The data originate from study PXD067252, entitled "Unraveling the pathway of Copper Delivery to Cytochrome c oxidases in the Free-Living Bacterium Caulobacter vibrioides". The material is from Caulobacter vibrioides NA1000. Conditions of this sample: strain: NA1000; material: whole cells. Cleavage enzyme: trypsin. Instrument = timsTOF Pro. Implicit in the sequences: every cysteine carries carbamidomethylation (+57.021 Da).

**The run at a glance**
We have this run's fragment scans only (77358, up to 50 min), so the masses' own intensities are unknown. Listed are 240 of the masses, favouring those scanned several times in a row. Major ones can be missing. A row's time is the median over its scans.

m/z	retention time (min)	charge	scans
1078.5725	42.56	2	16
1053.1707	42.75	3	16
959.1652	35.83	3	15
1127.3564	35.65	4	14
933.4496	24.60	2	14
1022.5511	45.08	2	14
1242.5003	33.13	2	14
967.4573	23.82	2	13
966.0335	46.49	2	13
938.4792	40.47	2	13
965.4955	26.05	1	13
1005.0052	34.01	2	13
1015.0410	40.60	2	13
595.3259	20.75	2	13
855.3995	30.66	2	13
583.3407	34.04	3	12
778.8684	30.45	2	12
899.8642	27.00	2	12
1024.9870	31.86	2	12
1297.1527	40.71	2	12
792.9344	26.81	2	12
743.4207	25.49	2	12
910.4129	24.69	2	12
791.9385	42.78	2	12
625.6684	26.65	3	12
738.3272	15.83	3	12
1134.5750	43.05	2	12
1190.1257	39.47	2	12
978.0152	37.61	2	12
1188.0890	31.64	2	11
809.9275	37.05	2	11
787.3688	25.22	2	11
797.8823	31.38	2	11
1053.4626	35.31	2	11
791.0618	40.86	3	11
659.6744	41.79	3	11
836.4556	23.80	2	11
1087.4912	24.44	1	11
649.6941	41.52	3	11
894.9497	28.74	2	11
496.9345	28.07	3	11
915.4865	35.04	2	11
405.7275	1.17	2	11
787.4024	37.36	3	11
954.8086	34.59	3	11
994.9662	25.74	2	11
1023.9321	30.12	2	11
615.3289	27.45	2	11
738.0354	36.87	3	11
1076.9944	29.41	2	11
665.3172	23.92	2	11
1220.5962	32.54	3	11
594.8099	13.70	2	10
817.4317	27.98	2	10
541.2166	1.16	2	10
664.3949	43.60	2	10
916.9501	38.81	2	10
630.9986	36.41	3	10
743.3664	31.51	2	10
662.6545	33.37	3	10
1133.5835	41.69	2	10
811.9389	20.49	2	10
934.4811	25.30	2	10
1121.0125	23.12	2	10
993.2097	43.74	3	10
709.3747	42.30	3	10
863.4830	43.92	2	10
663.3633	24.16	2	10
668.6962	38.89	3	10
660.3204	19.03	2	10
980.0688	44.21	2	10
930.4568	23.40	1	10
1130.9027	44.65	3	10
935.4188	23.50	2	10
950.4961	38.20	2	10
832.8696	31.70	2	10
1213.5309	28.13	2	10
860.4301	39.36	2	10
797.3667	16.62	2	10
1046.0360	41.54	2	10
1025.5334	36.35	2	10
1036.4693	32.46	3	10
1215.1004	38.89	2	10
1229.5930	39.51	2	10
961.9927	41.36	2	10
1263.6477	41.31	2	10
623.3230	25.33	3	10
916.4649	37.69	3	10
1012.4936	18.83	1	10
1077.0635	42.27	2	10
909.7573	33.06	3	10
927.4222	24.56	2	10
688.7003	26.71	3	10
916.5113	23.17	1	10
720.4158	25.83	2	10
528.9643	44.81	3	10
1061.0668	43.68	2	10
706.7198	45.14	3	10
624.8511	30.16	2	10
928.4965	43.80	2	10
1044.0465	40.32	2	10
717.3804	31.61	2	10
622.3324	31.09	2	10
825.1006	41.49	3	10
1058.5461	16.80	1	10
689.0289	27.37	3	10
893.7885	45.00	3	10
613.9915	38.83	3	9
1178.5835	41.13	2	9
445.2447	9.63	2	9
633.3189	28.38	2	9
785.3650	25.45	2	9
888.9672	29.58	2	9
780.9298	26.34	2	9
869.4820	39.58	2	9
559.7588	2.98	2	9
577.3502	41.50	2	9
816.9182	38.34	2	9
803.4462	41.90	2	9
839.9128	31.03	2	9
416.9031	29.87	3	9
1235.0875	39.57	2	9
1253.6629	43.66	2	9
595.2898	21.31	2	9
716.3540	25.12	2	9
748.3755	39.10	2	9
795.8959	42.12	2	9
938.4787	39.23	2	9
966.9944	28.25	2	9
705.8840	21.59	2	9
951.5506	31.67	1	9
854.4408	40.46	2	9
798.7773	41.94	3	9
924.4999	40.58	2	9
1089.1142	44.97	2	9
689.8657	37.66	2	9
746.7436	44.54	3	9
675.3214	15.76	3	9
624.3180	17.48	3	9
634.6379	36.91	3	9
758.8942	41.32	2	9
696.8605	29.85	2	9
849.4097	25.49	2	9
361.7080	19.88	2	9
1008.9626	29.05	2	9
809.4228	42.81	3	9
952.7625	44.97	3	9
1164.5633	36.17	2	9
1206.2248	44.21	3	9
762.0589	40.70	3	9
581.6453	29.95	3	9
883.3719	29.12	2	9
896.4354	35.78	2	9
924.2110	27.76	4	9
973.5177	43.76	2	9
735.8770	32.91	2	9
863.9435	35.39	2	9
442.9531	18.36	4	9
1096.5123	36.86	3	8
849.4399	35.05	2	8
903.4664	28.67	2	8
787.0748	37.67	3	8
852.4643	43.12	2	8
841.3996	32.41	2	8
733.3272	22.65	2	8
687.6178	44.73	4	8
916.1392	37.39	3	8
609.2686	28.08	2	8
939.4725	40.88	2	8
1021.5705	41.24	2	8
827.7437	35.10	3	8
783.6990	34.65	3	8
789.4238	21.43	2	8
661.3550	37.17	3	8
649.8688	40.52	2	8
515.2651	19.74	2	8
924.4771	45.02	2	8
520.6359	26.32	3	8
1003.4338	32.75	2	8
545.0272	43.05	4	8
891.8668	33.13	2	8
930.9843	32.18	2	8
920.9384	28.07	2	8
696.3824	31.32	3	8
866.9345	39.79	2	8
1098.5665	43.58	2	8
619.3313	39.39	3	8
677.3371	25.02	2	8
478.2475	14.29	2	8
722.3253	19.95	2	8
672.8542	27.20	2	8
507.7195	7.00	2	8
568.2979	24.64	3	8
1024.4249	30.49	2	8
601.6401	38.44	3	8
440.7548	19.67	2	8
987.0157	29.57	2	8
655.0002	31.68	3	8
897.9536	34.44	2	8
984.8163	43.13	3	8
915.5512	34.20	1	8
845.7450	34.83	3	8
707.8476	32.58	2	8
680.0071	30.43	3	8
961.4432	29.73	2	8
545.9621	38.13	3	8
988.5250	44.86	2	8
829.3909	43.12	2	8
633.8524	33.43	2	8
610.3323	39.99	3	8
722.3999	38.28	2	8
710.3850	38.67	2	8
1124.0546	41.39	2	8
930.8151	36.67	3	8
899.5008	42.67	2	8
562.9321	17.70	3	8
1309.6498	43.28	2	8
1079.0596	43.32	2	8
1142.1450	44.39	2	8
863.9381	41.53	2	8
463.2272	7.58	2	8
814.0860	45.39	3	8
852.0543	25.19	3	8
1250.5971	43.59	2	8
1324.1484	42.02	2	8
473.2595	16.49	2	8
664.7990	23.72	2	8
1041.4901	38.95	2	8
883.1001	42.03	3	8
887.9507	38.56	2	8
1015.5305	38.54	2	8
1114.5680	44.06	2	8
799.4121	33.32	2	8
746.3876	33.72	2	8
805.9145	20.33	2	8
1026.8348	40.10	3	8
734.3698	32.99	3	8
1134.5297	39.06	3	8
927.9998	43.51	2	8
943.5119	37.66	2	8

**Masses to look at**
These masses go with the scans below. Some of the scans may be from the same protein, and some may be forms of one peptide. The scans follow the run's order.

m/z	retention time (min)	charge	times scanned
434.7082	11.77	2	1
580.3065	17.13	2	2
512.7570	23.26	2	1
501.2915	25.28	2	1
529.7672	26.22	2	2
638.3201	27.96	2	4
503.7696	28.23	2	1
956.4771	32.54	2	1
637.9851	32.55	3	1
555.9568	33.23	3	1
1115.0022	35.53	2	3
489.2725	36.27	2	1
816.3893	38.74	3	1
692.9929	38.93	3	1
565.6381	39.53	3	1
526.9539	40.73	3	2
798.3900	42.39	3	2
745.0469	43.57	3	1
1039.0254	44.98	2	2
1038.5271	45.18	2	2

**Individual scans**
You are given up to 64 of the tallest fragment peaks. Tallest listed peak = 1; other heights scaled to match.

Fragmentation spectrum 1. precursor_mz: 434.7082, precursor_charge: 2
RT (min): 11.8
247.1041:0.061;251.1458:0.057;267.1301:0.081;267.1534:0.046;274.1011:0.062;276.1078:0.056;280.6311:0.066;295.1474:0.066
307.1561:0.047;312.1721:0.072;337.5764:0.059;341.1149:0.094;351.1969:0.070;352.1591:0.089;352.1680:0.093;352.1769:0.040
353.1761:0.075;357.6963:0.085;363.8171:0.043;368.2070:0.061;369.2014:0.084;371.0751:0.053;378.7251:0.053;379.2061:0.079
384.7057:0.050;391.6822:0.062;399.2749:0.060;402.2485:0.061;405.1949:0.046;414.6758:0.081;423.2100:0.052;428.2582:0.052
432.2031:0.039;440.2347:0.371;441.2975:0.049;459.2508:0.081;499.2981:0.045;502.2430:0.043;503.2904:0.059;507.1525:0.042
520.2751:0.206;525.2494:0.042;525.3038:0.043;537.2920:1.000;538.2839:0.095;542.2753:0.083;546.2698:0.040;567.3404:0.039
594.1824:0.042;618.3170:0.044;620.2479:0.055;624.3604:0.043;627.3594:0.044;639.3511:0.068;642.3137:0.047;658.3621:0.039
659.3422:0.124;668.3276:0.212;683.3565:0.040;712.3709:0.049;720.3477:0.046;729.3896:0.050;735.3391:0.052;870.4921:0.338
ID: AEMPAGHR 0.99
From: Deacetylase (CCNA_03763, A0A0H3CD28)
Annotation:
m/z 295.15: y2-NH3
m/z 312.17: y2
m/z 352.18: y3-NH3
m/z 369.20: y3
m/z 423.21: y4-NH3
m/z 440.23: y4
m/z 537.29: y5
m/z 668.33: y6

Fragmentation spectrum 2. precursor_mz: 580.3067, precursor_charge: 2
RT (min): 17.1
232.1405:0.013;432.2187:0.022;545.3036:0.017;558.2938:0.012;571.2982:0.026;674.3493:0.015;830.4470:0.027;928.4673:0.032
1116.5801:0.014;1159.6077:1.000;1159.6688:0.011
ID: LTDREIAEGR 0.90
From: Amidophosphoribosyltransferase (purF, A0A0H3C8U0)
Annotation:
m/z 232.14: y2
m/z 432.22: y4
m/z 545.30: y5
m/z 571.30: prec-H2O++
m/z 674.35: y6
m/z 830.45: y7
m/z 928.47: b8
m/z 1159.61: prec

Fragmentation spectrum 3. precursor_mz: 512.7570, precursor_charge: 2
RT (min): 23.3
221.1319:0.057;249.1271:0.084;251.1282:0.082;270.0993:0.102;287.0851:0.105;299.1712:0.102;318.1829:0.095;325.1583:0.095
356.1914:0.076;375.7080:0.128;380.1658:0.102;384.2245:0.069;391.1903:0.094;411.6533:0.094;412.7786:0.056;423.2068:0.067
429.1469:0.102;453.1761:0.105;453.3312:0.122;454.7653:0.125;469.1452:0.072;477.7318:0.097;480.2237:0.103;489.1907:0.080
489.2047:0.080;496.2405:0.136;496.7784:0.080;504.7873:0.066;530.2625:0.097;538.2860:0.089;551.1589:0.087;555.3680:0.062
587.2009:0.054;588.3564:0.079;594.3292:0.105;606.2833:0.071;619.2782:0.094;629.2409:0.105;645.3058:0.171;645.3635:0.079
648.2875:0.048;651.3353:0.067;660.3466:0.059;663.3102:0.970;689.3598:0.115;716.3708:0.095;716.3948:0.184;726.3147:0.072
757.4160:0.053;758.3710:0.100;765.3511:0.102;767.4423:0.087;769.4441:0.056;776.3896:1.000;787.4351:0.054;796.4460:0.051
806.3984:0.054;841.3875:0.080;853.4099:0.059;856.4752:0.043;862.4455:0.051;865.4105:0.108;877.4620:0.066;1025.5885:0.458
ID: TFLGQSTDR 0.99
From: Amidophosphoribosyltransferase (purF, A0A0H3C8U0)
Annotation:
m/z 221.13: a2
m/z 249.13: b2
m/z 299.17: internal LGQ
m/z 318.18: internal FLG
m/z 391.19: y3
m/z 530.26: b5-NH3
m/z 606.28: y5
m/z 645.31: y6-H2O
m/z 663.31: y6
m/z 758.37: y7-H2O
m/z 776.39: y7

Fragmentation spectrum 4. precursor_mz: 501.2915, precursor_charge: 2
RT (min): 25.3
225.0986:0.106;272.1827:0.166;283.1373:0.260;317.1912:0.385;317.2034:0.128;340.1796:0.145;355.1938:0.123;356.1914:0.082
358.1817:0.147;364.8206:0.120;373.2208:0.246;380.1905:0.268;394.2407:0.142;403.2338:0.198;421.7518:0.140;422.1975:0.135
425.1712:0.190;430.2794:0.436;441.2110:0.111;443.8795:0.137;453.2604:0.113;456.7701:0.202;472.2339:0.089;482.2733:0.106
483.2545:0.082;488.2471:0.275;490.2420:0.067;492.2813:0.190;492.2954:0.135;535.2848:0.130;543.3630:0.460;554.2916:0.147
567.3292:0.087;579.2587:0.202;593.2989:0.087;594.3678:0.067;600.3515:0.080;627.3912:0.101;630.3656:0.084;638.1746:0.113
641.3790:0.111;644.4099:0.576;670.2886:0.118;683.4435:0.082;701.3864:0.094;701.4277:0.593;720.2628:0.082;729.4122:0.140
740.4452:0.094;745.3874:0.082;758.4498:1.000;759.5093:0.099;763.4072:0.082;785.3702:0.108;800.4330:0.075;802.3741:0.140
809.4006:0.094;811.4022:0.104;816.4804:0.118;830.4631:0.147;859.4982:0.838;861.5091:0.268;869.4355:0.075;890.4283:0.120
ID: AATGGTLLAAR 0.99
From: Deacetylase (CCNA_03763, A0A0H3CD28)
Annotation:
m/z 272.18: y5++
m/z 283.14: b4-H2O
m/z 317.19: y3
m/z 430.28: y4
m/z 441.21: b6-H2O
m/z 456.77: y10-H2O++
m/z 492.28: prec-H2O++
m/z 543.36: y5
m/z 554.29: b7-H2O
m/z 627.39: y6-NH3
m/z 644.41: y6
m/z 701.43: y7
m/z 740.45: y8-H2O
m/z 758.45: y8
m/z 859.50: y9

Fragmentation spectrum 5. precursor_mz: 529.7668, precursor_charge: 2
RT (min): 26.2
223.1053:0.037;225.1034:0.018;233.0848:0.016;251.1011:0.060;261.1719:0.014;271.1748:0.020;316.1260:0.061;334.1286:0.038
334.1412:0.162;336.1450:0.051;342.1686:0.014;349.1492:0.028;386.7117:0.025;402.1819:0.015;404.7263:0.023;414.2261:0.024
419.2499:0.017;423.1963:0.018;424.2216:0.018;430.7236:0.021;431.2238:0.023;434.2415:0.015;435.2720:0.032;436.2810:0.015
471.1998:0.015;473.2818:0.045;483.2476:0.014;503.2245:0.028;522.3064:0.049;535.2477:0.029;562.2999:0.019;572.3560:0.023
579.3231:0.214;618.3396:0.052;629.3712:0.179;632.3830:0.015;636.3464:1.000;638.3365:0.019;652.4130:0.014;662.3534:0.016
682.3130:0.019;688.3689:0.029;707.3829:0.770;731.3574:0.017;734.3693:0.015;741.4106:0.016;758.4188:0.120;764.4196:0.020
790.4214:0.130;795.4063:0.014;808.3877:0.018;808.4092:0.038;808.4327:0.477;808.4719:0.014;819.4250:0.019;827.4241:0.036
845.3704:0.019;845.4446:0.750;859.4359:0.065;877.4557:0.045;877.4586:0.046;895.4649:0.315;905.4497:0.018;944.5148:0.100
ID: YSTAGGSFIR 0.99
From: Amidophosphoribosyltransferase (purF, A0A0H3C8U0)
Annotation:
m/z 223.11: a2
m/z 251.10: b2
m/z 271.17: y2-NH3
m/z 334.14: b3-H2O
m/z 349.15: internal GGSF
m/z 404.73: y8++
m/z 435.27: y3
m/z 522.31: y4
m/z 562.30: y5-NH3
m/z 579.32: y5
m/z 618.34: y6-H2O
m/z 636.35: y6
m/z 707.38: y7
m/z 790.42: y8-H2O
m/z 808.43: y8
m/z 877.46: y9-H2O
m/z 895.46: y9
Looks chimeric with: IVSEGVNALR [z=2] - y4 473.28, y5 572.36, y6 629.37, y7 758.42, y8 845.44, y9 944.51

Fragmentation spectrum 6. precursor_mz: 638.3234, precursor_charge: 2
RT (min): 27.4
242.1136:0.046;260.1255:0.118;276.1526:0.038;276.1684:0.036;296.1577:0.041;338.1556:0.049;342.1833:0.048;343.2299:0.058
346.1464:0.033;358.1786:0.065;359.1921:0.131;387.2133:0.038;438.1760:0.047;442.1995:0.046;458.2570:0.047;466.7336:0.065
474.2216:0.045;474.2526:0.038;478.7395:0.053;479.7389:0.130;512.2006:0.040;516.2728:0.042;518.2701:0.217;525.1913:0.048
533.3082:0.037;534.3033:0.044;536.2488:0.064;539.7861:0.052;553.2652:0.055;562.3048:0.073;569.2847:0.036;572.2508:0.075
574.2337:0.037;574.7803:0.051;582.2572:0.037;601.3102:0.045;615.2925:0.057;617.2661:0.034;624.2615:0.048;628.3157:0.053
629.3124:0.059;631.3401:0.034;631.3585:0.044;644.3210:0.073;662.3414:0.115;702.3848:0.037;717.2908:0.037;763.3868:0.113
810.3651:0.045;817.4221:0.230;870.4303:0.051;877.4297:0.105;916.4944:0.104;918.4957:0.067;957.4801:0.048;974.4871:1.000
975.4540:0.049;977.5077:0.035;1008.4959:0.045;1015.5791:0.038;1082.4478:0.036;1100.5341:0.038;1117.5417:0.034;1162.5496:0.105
ID: IGMPNTESVATR 0.99
From: Deacetylase (CCNA_03763, A0A0H3CD28)
Annotation:
m/z 276.17: y2
m/z 478.74: y9-H2O++
m/z 516.27: y5-NH3
m/z 533.31: y5
m/z 553.27: y10++
m/z 629.31: prec-H2O++
m/z 662.34: y6
m/z 763.39: y7
m/z 877.43: y8
m/z 957.48: y9-NH3
m/z 974.49: y9
m/z 1162.55: y11
Looks chimeric with: STAVVDAIGSQAR [z=2] - b4 359.19, b5 458.26, b7 644.32, y7 702.38

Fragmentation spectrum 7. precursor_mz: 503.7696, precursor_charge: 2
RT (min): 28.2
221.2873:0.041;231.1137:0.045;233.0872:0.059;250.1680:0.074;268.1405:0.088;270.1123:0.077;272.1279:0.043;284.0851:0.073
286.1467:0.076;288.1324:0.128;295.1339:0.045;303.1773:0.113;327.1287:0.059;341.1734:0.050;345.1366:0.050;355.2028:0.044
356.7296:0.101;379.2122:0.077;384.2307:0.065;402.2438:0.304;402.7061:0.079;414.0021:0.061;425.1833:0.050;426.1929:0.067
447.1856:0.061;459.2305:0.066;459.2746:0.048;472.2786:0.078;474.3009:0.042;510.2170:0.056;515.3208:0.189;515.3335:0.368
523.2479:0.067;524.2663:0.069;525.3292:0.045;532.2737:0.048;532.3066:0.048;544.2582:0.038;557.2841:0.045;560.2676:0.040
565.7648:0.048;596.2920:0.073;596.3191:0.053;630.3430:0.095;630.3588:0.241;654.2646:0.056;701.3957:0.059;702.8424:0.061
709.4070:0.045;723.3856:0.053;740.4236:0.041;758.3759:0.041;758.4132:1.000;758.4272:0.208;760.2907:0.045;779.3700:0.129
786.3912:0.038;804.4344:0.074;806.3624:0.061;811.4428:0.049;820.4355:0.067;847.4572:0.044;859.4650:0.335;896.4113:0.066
ID: FTGADLVQR 0.99
From: Amidophosphoribosyltransferase (purF, A0A0H3C8U0)
Annotation:
m/z 231.11: b2-H2O
m/z 286.15: y2-NH3
m/z 288.13: b3-H2O
m/z 303.18: y2
m/z 402.24: y3
m/z 515.33: y4
m/z 630.36: y5
m/z 701.40: y6
m/z 758.41: y7
m/z 859.47: y8

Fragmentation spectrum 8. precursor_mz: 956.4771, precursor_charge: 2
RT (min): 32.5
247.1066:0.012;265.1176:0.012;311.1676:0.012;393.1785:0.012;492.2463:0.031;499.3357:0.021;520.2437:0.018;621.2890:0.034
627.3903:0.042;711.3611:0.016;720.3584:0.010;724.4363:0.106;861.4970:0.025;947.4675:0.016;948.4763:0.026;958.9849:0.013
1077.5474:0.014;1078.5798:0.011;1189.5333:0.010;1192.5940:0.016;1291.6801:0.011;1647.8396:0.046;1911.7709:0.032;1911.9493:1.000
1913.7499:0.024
ID: TYGAVEVDESHPEPLIR 0.99
From: Protease HtpX homolog (htpX, B8H051)
Annotation:
m/z 247.11: b2-H2O
m/z 265.12: b2
m/z 393.18: b4
m/z 492.25: b5
m/z 621.29: b6
m/z 627.39: y5
m/z 720.36: b7
m/z 724.44: y6
m/z 861.50: y7
m/z 947.47: prec-H2O++
m/z 1192.59: y10
m/z 1647.84: y15
m/z 1911.95: prec

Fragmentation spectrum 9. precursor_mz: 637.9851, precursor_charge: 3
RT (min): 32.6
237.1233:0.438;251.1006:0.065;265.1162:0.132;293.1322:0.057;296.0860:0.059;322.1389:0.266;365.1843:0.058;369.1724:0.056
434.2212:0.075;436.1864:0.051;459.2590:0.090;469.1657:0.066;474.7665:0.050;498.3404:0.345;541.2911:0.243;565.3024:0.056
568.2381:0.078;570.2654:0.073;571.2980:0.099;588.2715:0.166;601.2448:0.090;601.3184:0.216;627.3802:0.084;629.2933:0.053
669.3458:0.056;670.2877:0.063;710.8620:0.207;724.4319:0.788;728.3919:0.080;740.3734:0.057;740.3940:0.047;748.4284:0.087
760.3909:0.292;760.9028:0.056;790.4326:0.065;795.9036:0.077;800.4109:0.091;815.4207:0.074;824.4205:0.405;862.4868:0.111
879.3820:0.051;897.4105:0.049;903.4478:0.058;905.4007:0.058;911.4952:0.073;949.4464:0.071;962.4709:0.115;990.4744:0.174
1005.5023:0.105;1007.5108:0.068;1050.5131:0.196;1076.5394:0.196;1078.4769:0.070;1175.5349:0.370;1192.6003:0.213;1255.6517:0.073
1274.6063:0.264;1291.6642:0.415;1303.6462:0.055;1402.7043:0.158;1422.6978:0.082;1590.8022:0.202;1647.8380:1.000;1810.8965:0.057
Same neutral mass as scan 8, in a different charge state and at about the same time. Recurring here: that scan's b2, y5, y6, y10 and y15.
ID: TYGAVEVDESHPEPLIR 0.99
From: Protease HtpX homolog (htpX, B8H051)
Annotation:
m/z 237.12: a2
m/z 265.12: b2
m/z 322.14: b3
m/z 469.17: internal DESH
m/z 474.77: y8++
m/z 498.34: y4
m/z 627.38: y5
m/z 710.86: y12++
m/z 724.43: y6
m/z 760.39: y13++
m/z 795.90: y14++
m/z 815.42: y15-H2O++
m/z 824.42: y15++
m/z 1192.60: y10
m/z 1291.66: y11
m/z 1402.70: y12-H2O
m/z 1590.80: y14
m/z 1647.84: y15
m/z 1810.90: y16

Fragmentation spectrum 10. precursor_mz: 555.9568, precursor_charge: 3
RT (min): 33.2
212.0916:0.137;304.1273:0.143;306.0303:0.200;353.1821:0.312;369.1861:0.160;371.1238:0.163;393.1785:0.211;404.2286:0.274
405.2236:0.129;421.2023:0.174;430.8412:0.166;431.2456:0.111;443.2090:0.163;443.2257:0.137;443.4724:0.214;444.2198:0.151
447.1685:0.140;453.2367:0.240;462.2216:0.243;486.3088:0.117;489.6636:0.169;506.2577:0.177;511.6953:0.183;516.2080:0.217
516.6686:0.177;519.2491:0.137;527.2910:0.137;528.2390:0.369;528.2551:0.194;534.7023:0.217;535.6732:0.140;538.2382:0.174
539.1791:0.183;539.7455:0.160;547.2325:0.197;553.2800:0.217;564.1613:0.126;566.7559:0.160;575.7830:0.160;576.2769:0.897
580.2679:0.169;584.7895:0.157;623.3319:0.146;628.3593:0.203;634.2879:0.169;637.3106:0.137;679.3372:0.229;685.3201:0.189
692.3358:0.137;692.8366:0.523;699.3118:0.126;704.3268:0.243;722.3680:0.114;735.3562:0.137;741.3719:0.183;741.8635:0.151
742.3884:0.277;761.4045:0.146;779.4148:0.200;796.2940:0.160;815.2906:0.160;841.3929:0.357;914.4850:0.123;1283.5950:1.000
ID: ALVVDLDVHQGDGTAR 0.99
From: Deacetylase (CCNA_03763, A0A0H3CD28)
Annotation:
m/z 404.23: y4
m/z 421.20: y8++
m/z 462.22: y9-NH3++
m/z 519.25: y5
m/z 528.24: y10++
m/z 575.78: y11-H2O++
m/z 576.28: y6
m/z 584.79: y11++
m/z 704.33: y7
m/z 741.37: y14++
m/z 841.39: y8
m/z 1283.60: y12

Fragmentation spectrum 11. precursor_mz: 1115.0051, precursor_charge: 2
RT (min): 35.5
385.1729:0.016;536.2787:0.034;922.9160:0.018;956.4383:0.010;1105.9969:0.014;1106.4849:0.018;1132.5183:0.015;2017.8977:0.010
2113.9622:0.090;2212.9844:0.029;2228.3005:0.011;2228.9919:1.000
ID: DPATPQFTDHYFTGDYPTR 0.60
From: Amidophosphoribosyltransferase (purF, A0A0H3C8U0), if the peptide is right
Annotation:
m/z 385.17: b4
m/z 536.28: y4
m/z 922.92: y15++
m/z 956.44: y8
m/z 1106.00: prec-H2O++
m/z 1106.48: prec-NH3++
m/z 2113.96: y18
m/z 2228.99: prec

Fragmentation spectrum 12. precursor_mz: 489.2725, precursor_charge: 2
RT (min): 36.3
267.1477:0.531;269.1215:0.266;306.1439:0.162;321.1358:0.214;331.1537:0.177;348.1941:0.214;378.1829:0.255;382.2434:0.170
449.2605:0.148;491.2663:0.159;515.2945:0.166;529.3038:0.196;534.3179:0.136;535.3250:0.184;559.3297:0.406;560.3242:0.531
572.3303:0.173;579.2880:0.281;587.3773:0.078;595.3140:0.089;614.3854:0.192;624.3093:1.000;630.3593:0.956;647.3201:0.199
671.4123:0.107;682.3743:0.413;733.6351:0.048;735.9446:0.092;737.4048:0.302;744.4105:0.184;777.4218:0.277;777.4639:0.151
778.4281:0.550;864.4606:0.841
ID: ISFAALAER 0.98
From: AsnC-family transcriptional regulator (CCNA_02981, A0A0H3CB46)
Annotation:
m/z 306.14: internal SFA
m/z 348.19: b3
m/z 559.33: y5
m/z 630.36: y6
m/z 777.42: y7
m/z 864.46: y8

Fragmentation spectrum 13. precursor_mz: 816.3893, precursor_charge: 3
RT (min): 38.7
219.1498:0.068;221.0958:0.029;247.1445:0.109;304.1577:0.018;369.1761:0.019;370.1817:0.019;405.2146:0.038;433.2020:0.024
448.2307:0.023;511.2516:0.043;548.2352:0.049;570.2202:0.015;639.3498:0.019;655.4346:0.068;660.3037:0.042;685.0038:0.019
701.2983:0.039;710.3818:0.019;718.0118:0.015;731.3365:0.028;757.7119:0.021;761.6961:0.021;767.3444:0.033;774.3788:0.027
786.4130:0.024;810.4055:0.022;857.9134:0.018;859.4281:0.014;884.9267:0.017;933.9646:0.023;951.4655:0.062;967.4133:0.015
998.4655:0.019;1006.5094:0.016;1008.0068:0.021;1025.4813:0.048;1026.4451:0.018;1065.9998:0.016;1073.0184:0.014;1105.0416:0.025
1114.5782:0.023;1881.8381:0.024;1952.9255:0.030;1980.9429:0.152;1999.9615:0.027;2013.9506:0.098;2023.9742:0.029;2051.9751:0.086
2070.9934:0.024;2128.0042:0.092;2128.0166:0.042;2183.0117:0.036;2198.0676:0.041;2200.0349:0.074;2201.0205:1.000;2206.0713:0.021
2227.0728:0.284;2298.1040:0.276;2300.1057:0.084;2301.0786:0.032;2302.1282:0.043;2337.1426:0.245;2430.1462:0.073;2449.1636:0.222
ID: no confident match

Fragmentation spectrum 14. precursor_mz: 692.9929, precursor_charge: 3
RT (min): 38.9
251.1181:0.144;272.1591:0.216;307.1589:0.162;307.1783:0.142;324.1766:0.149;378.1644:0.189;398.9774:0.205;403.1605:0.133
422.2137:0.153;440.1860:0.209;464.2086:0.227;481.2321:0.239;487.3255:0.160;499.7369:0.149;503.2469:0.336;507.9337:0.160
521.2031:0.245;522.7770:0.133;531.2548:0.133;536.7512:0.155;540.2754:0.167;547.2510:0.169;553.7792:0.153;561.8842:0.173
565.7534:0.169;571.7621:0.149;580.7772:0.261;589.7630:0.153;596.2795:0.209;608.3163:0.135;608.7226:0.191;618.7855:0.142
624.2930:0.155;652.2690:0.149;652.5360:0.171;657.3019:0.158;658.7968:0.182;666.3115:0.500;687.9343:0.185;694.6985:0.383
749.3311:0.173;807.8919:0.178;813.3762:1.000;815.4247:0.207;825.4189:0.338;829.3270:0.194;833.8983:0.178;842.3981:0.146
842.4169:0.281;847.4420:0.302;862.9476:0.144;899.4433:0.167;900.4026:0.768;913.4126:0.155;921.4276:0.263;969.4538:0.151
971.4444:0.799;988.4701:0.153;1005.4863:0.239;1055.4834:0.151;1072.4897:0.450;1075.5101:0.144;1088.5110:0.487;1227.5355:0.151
ID: VSHLGFSNYTASFADFDAK 0.90
From: YceI-like domain protein (CCNA_02692, A0A0H3CB88)
Annotation:
m/z 503.25: b9++
m/z 536.75: y10++
m/z 580.78: b11-NH3++
m/z 624.29: b12-NH3++
m/z 666.31: y6
m/z 813.38: y7
m/z 842.42: b8
m/z 900.40: y8
m/z 921.43: b17-H2O++
m/z 971.44: y9
m/z 988.47: b9-NH3
m/z 1005.49: b9
m/z 1055.48: y10-NH3
m/z 1072.49: y10
m/z 1088.51: b10-H2O

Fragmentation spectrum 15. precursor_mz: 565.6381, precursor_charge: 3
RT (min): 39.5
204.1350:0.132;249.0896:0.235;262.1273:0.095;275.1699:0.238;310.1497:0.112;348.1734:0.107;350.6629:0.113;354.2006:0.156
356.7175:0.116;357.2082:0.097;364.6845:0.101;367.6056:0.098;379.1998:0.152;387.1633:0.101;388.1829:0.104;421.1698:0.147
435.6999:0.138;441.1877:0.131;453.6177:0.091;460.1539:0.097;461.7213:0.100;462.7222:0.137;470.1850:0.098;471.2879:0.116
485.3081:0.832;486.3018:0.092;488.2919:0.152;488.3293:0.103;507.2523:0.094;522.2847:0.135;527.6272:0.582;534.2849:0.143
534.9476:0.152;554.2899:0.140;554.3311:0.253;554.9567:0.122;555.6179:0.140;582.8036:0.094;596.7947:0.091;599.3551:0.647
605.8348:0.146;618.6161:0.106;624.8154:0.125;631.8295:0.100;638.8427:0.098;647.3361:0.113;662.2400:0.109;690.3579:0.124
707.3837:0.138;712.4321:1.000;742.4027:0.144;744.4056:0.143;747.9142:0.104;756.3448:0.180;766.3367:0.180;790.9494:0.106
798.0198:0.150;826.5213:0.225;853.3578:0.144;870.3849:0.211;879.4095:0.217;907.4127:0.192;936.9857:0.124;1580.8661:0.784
ID: NPATAHMFIINPLAGK 0.99
From: Protease HtpX homolog (htpX, B8H051)
Annotation:
m/z 204.14: y2
m/z 275.17: y3
m/z 310.15: internal TAH
m/z 356.72: y7++
m/z 435.70: b8++
m/z 485.31: y5
m/z 527.63: y15+++
m/z 596.79: b11-H2O++
m/z 599.36: y6
m/z 712.43: y7
m/z 742.40: y14++
m/z 790.95: y15++
m/z 853.36: b8-NH3
m/z 870.38: b8
m/z 1580.87: y15

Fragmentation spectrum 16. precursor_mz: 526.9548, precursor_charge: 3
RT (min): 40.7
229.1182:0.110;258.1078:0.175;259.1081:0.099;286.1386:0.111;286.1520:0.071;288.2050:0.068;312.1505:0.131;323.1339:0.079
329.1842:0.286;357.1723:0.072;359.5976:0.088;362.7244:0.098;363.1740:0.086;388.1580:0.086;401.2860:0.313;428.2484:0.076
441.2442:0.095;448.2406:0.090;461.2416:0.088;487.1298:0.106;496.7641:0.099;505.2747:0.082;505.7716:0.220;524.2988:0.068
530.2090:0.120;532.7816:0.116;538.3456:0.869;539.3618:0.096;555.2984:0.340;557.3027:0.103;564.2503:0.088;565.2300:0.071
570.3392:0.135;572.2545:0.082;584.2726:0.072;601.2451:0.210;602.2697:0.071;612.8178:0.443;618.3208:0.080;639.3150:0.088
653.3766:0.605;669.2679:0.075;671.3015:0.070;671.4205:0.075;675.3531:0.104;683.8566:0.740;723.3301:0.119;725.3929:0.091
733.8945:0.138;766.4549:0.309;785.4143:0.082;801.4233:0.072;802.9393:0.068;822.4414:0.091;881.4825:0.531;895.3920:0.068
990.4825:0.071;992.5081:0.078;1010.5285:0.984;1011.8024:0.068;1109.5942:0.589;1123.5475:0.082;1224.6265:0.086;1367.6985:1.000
ID: IVAADVEDLDHLLR 0.99
From: AsnC-family transcriptional regulator (CCNA_02981, A0A0H3CB46)
Annotation:
m/z 229.12: internal VE
m/z 258.11: internal AAD
m/z 286.14: internal ADV
m/z 288.21: y2
m/z 401.29: y3
m/z 441.24: y7++
m/z 496.76: y8-H2O++
m/z 505.77: y8++
m/z 538.35: y4
m/z 555.30: y9++
m/z 612.82: y10++
m/z 653.38: y5
m/z 683.86: y12++
m/z 766.45: y6
m/z 881.48: y7
m/z 992.51: y8-H2O
m/z 1010.53: y8
m/z 1109.59: y9
m/z 1224.63: y10

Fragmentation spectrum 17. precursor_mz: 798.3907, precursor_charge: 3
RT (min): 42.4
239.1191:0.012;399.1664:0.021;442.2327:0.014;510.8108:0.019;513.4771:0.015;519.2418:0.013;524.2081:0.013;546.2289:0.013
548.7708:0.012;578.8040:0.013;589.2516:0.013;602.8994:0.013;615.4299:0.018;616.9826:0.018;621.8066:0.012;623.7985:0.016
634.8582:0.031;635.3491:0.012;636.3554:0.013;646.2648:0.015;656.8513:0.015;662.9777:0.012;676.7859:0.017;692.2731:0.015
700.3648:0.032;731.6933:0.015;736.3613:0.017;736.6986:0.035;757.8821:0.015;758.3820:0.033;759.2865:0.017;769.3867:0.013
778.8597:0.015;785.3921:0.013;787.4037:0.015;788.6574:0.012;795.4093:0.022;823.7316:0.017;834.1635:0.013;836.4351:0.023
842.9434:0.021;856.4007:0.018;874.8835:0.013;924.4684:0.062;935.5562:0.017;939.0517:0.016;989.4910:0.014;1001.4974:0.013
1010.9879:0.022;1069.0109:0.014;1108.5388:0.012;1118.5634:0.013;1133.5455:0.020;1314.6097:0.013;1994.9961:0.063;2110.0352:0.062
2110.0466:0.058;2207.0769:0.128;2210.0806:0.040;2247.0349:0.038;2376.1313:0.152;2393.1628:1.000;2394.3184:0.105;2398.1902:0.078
ID: WPDFYGIDMPEREQLLAANK 0.90
From: Amidophosphoribosyltransferase (purF, A0A0H3C8U0)
Annotation:
m/z 399.17: b3
m/z 546.23: b4
m/z 634.86: y11++
m/z 700.36: y12++
m/z 736.36: y19+++
m/z 736.70: y19+++ iso1
m/z 757.88: y13++
m/z 842.94: y15++
m/z 924.47: y16++
m/z 989.49: y17-NH3++
m/z 1995.00: y17
m/z 2110.04: y18
m/z 2207.08: y19
m/z 2247.03: b19
m/z 2393.16: prec

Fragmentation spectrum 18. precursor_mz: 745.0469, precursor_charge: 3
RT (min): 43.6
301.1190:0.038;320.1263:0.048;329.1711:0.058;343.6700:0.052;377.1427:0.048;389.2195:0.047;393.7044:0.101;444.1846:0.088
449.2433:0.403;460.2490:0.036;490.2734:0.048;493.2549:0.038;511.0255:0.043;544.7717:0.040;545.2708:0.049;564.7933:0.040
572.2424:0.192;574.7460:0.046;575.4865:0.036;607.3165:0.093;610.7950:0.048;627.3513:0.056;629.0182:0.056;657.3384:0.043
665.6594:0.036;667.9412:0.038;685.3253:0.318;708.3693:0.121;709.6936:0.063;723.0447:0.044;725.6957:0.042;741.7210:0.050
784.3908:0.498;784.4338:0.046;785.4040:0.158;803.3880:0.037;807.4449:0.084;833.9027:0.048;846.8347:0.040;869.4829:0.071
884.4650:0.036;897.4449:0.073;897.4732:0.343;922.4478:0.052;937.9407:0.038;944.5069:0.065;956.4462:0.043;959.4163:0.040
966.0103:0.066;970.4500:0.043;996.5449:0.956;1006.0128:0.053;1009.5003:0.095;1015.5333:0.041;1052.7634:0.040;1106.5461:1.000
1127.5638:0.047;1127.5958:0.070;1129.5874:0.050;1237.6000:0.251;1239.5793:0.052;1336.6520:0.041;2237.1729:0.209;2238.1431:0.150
ID: RDGDQIVLVMPSDVTFAVDR 0.99
From: Outer membrane protein (CCNA_00201, A0A0H3C5D4) (or a close relative)
Annotation:
m/z 389.22: y3
m/z 444.18: b4
m/z 449.24: b8++
m/z 460.25: y4
m/z 490.27: b9-NH3++
m/z 544.77: y10-H2O++
m/z 545.27: y10-NH3++
m/z 572.24: b5
m/z 607.32: y5
m/z 610.80: y11-NH3++
m/z 685.33: b6
m/z 708.37: y6
m/z 784.39: b7
m/z 807.44: y7
m/z 869.48: a8
m/z 897.47: b8
m/z 922.45: y8
m/z 996.54: b9
m/z 1009.50: y9
m/z 1106.55: y10
m/z 1127.60: b10
m/z 1237.60: y11
m/z 1336.65: y12

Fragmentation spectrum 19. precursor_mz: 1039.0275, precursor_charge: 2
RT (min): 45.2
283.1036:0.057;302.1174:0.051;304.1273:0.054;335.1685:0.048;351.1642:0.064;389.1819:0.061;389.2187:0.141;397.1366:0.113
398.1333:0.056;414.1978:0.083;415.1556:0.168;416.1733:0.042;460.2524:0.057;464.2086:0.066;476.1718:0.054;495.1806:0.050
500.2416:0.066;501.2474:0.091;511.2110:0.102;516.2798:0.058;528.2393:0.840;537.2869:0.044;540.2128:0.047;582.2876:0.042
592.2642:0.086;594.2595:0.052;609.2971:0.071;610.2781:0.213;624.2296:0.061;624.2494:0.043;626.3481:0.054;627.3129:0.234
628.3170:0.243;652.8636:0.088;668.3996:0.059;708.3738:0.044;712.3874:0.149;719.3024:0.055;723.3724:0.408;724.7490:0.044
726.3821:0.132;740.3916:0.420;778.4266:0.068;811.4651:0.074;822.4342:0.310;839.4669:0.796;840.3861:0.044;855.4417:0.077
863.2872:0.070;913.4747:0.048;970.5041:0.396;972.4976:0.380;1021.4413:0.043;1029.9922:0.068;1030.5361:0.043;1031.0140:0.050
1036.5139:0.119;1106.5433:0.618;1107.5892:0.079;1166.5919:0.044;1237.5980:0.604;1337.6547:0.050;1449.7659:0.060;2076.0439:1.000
ID: NGDQIVLVMPSDVTFAVDR at M+1 0.90
From: Outer membrane protein (CCNA_00201, A0A0H3C5D4)
Annotation:
m/z 389.22: y3
m/z 398.13: b4-NH3
m/z 414.20: internal GDQI
m/z 415.16: b4
m/z 460.25: y4
m/z 511.21: b5-NH3
m/z 528.24: b5
m/z 609.30: b6-H2O
m/z 610.28: b6-NH3
m/z 627.31: b6
m/z 628.32: b6 iso1
m/z 708.37: y6
m/z 723.37: b7-NH3
m/z 740.39: b7
m/z 811.47: a8
m/z 822.43: b8-NH3
m/z 839.47: b8
m/z 970.50: b9
m/z 972.50: y18-H2O++
m/z 1029.99: prec-NH3++
m/z 1106.54: y10
m/z 1237.60: y11
m/z 1449.77: y13
m/z 2076.04: prec

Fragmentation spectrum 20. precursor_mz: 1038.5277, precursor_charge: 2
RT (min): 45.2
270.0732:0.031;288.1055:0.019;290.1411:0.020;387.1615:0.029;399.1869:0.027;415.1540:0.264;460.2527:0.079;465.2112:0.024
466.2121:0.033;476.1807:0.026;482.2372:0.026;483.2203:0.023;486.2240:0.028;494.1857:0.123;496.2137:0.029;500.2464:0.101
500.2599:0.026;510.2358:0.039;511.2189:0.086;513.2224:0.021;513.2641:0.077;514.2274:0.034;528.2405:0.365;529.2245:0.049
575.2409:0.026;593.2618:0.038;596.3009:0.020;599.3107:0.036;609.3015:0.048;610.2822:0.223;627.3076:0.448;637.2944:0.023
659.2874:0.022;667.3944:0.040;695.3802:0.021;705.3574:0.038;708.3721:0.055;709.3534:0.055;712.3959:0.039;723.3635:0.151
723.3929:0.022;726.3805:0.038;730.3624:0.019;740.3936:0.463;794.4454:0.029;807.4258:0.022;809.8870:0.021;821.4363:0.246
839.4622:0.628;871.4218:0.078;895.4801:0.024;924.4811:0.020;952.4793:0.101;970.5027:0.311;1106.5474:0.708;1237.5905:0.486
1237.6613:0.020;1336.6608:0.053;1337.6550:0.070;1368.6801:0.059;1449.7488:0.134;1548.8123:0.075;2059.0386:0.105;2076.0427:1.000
ID: NGDQIVLVMPSDVTFAVDR 0.99
From: Outer membrane protein (CCNA_00201, A0A0H3C5D4)
Annotation:
m/z 270.07: b3-NH3
m/z 290.14: y2
m/z 387.16: a4
m/z 399.19: internal PSDV
m/z 415.15: b4
m/z 460.25: y4
m/z 500.25: a5
m/z 510.24: b5-H2O
m/z 511.22: b5-NH3
m/z 528.24: b5
m/z 599.31: a6
m/z 609.30: b6-H2O
m/z 610.28: b6-NH3
m/z 627.31: b6
m/z 708.37: y6
m/z 712.40: a7
m/z 723.36: b7-NH3
m/z 740.39: b7
m/z 807.43: y7
m/z 839.46: b8
m/z 895.48: y16++
m/z 952.48: b9-H2O
m/z 970.50: b9
m/z 1106.55: y10
m/z 1237.59: y11
m/z 1336.66: y12
m/z 1337.66: y12 iso1
m/z 1368.68: b13
m/z 1449.75: y13
m/z 1548.81: y14
m/z 2076.04: prec

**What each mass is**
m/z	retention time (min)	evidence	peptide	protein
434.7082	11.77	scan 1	AEMPAGHR	Deacetylase (A0A0H3CD28)
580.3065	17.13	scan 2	LTDREIAEGR	purF
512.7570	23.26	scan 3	TFLGQSTDR	purF
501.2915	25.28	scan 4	AATGGTLLAAR	Deacetylase (A0A0H3CD28)
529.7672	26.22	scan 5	YSTAGGSFIR	purF
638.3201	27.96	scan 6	IGMPNTESVATR	Deacetylase (A0A0H3CD28)
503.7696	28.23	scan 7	FTGADLVQR	purF
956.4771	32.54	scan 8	TYGAVEVDESHPEPLIR	htpX
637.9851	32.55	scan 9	TYGAVEVDESHPEPLIR	htpX
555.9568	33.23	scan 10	ALVVDLDVHQGDGTAR	Deacetylase (A0A0H3CD28)
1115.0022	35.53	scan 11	DPATPQFTDHYFTGDYPTR (uncertain)	purF, if the peptide is right
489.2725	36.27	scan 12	ISFAALAER	AsnC-family transcriptional regulator (A0A0H3CB46)
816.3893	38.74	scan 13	no label	-
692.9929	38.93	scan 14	VSHLGFSNYTASFADFDAK	YceI-like domain protein (A0A0H3CB88)
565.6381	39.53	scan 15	NPATAHMFIINPLAGK	htpX
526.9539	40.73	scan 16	IVAADVEDLDHLLR	AsnC-family transcriptional regulator (A0A0H3CB46)
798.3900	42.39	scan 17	WPDFYGIDMPEREQLLAANK	purF
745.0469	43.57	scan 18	RDGDQIVLVMPSDVTFAVDR	Outer membrane protein (A0A0H3C5D4) (or a close relative)
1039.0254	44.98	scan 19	NGDQIVLVMPSDVTFAVDR at M+1	Outer membrane protein (A0A0H3C5D4)
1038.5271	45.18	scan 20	NGDQIVLVMPSDVTFAVDR	Outer membrane protein (A0A0H3C5D4)

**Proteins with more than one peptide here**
- Scans 1, 4, 6 and 10: 4 peptides of Deacetylase (CCNA_03763, A0A0H3CD28). These scans cover residues 15-22, 82-93, 96-106 and 154-169 of its 304 residues.
- Scans 2, 3, 5, 7 and 17: 5 peptides of Amidophosphoribosyltransferase (purF, A0A0H3C8U0). These scans cover residues 2-10, 81-89, 101-110, 407-426 and 477-486 of its 500 residues. Scan 11 may belong here too.
- Scans 8, 9 and 15: 2 peptides of Protease HtpX homolog (htpX, B8H051). These scans cover residues 55-71 and 249-264 of its 316 residues.
- Scans 12 and 16: 2 peptides of AsnC-family transcriptional regulator (CCNA_02981, A0A0H3CB46). These scans cover residues 21-29 and 108-121 of its 152 residues.
- Scans 18, 19 and 20: 2 peptides of Outer membrane protein (CCNA_00201, A0A0H3C5D4). These scans cover residues 106-125 of its 226 residues. 1 of the peptides could also come from a close relative.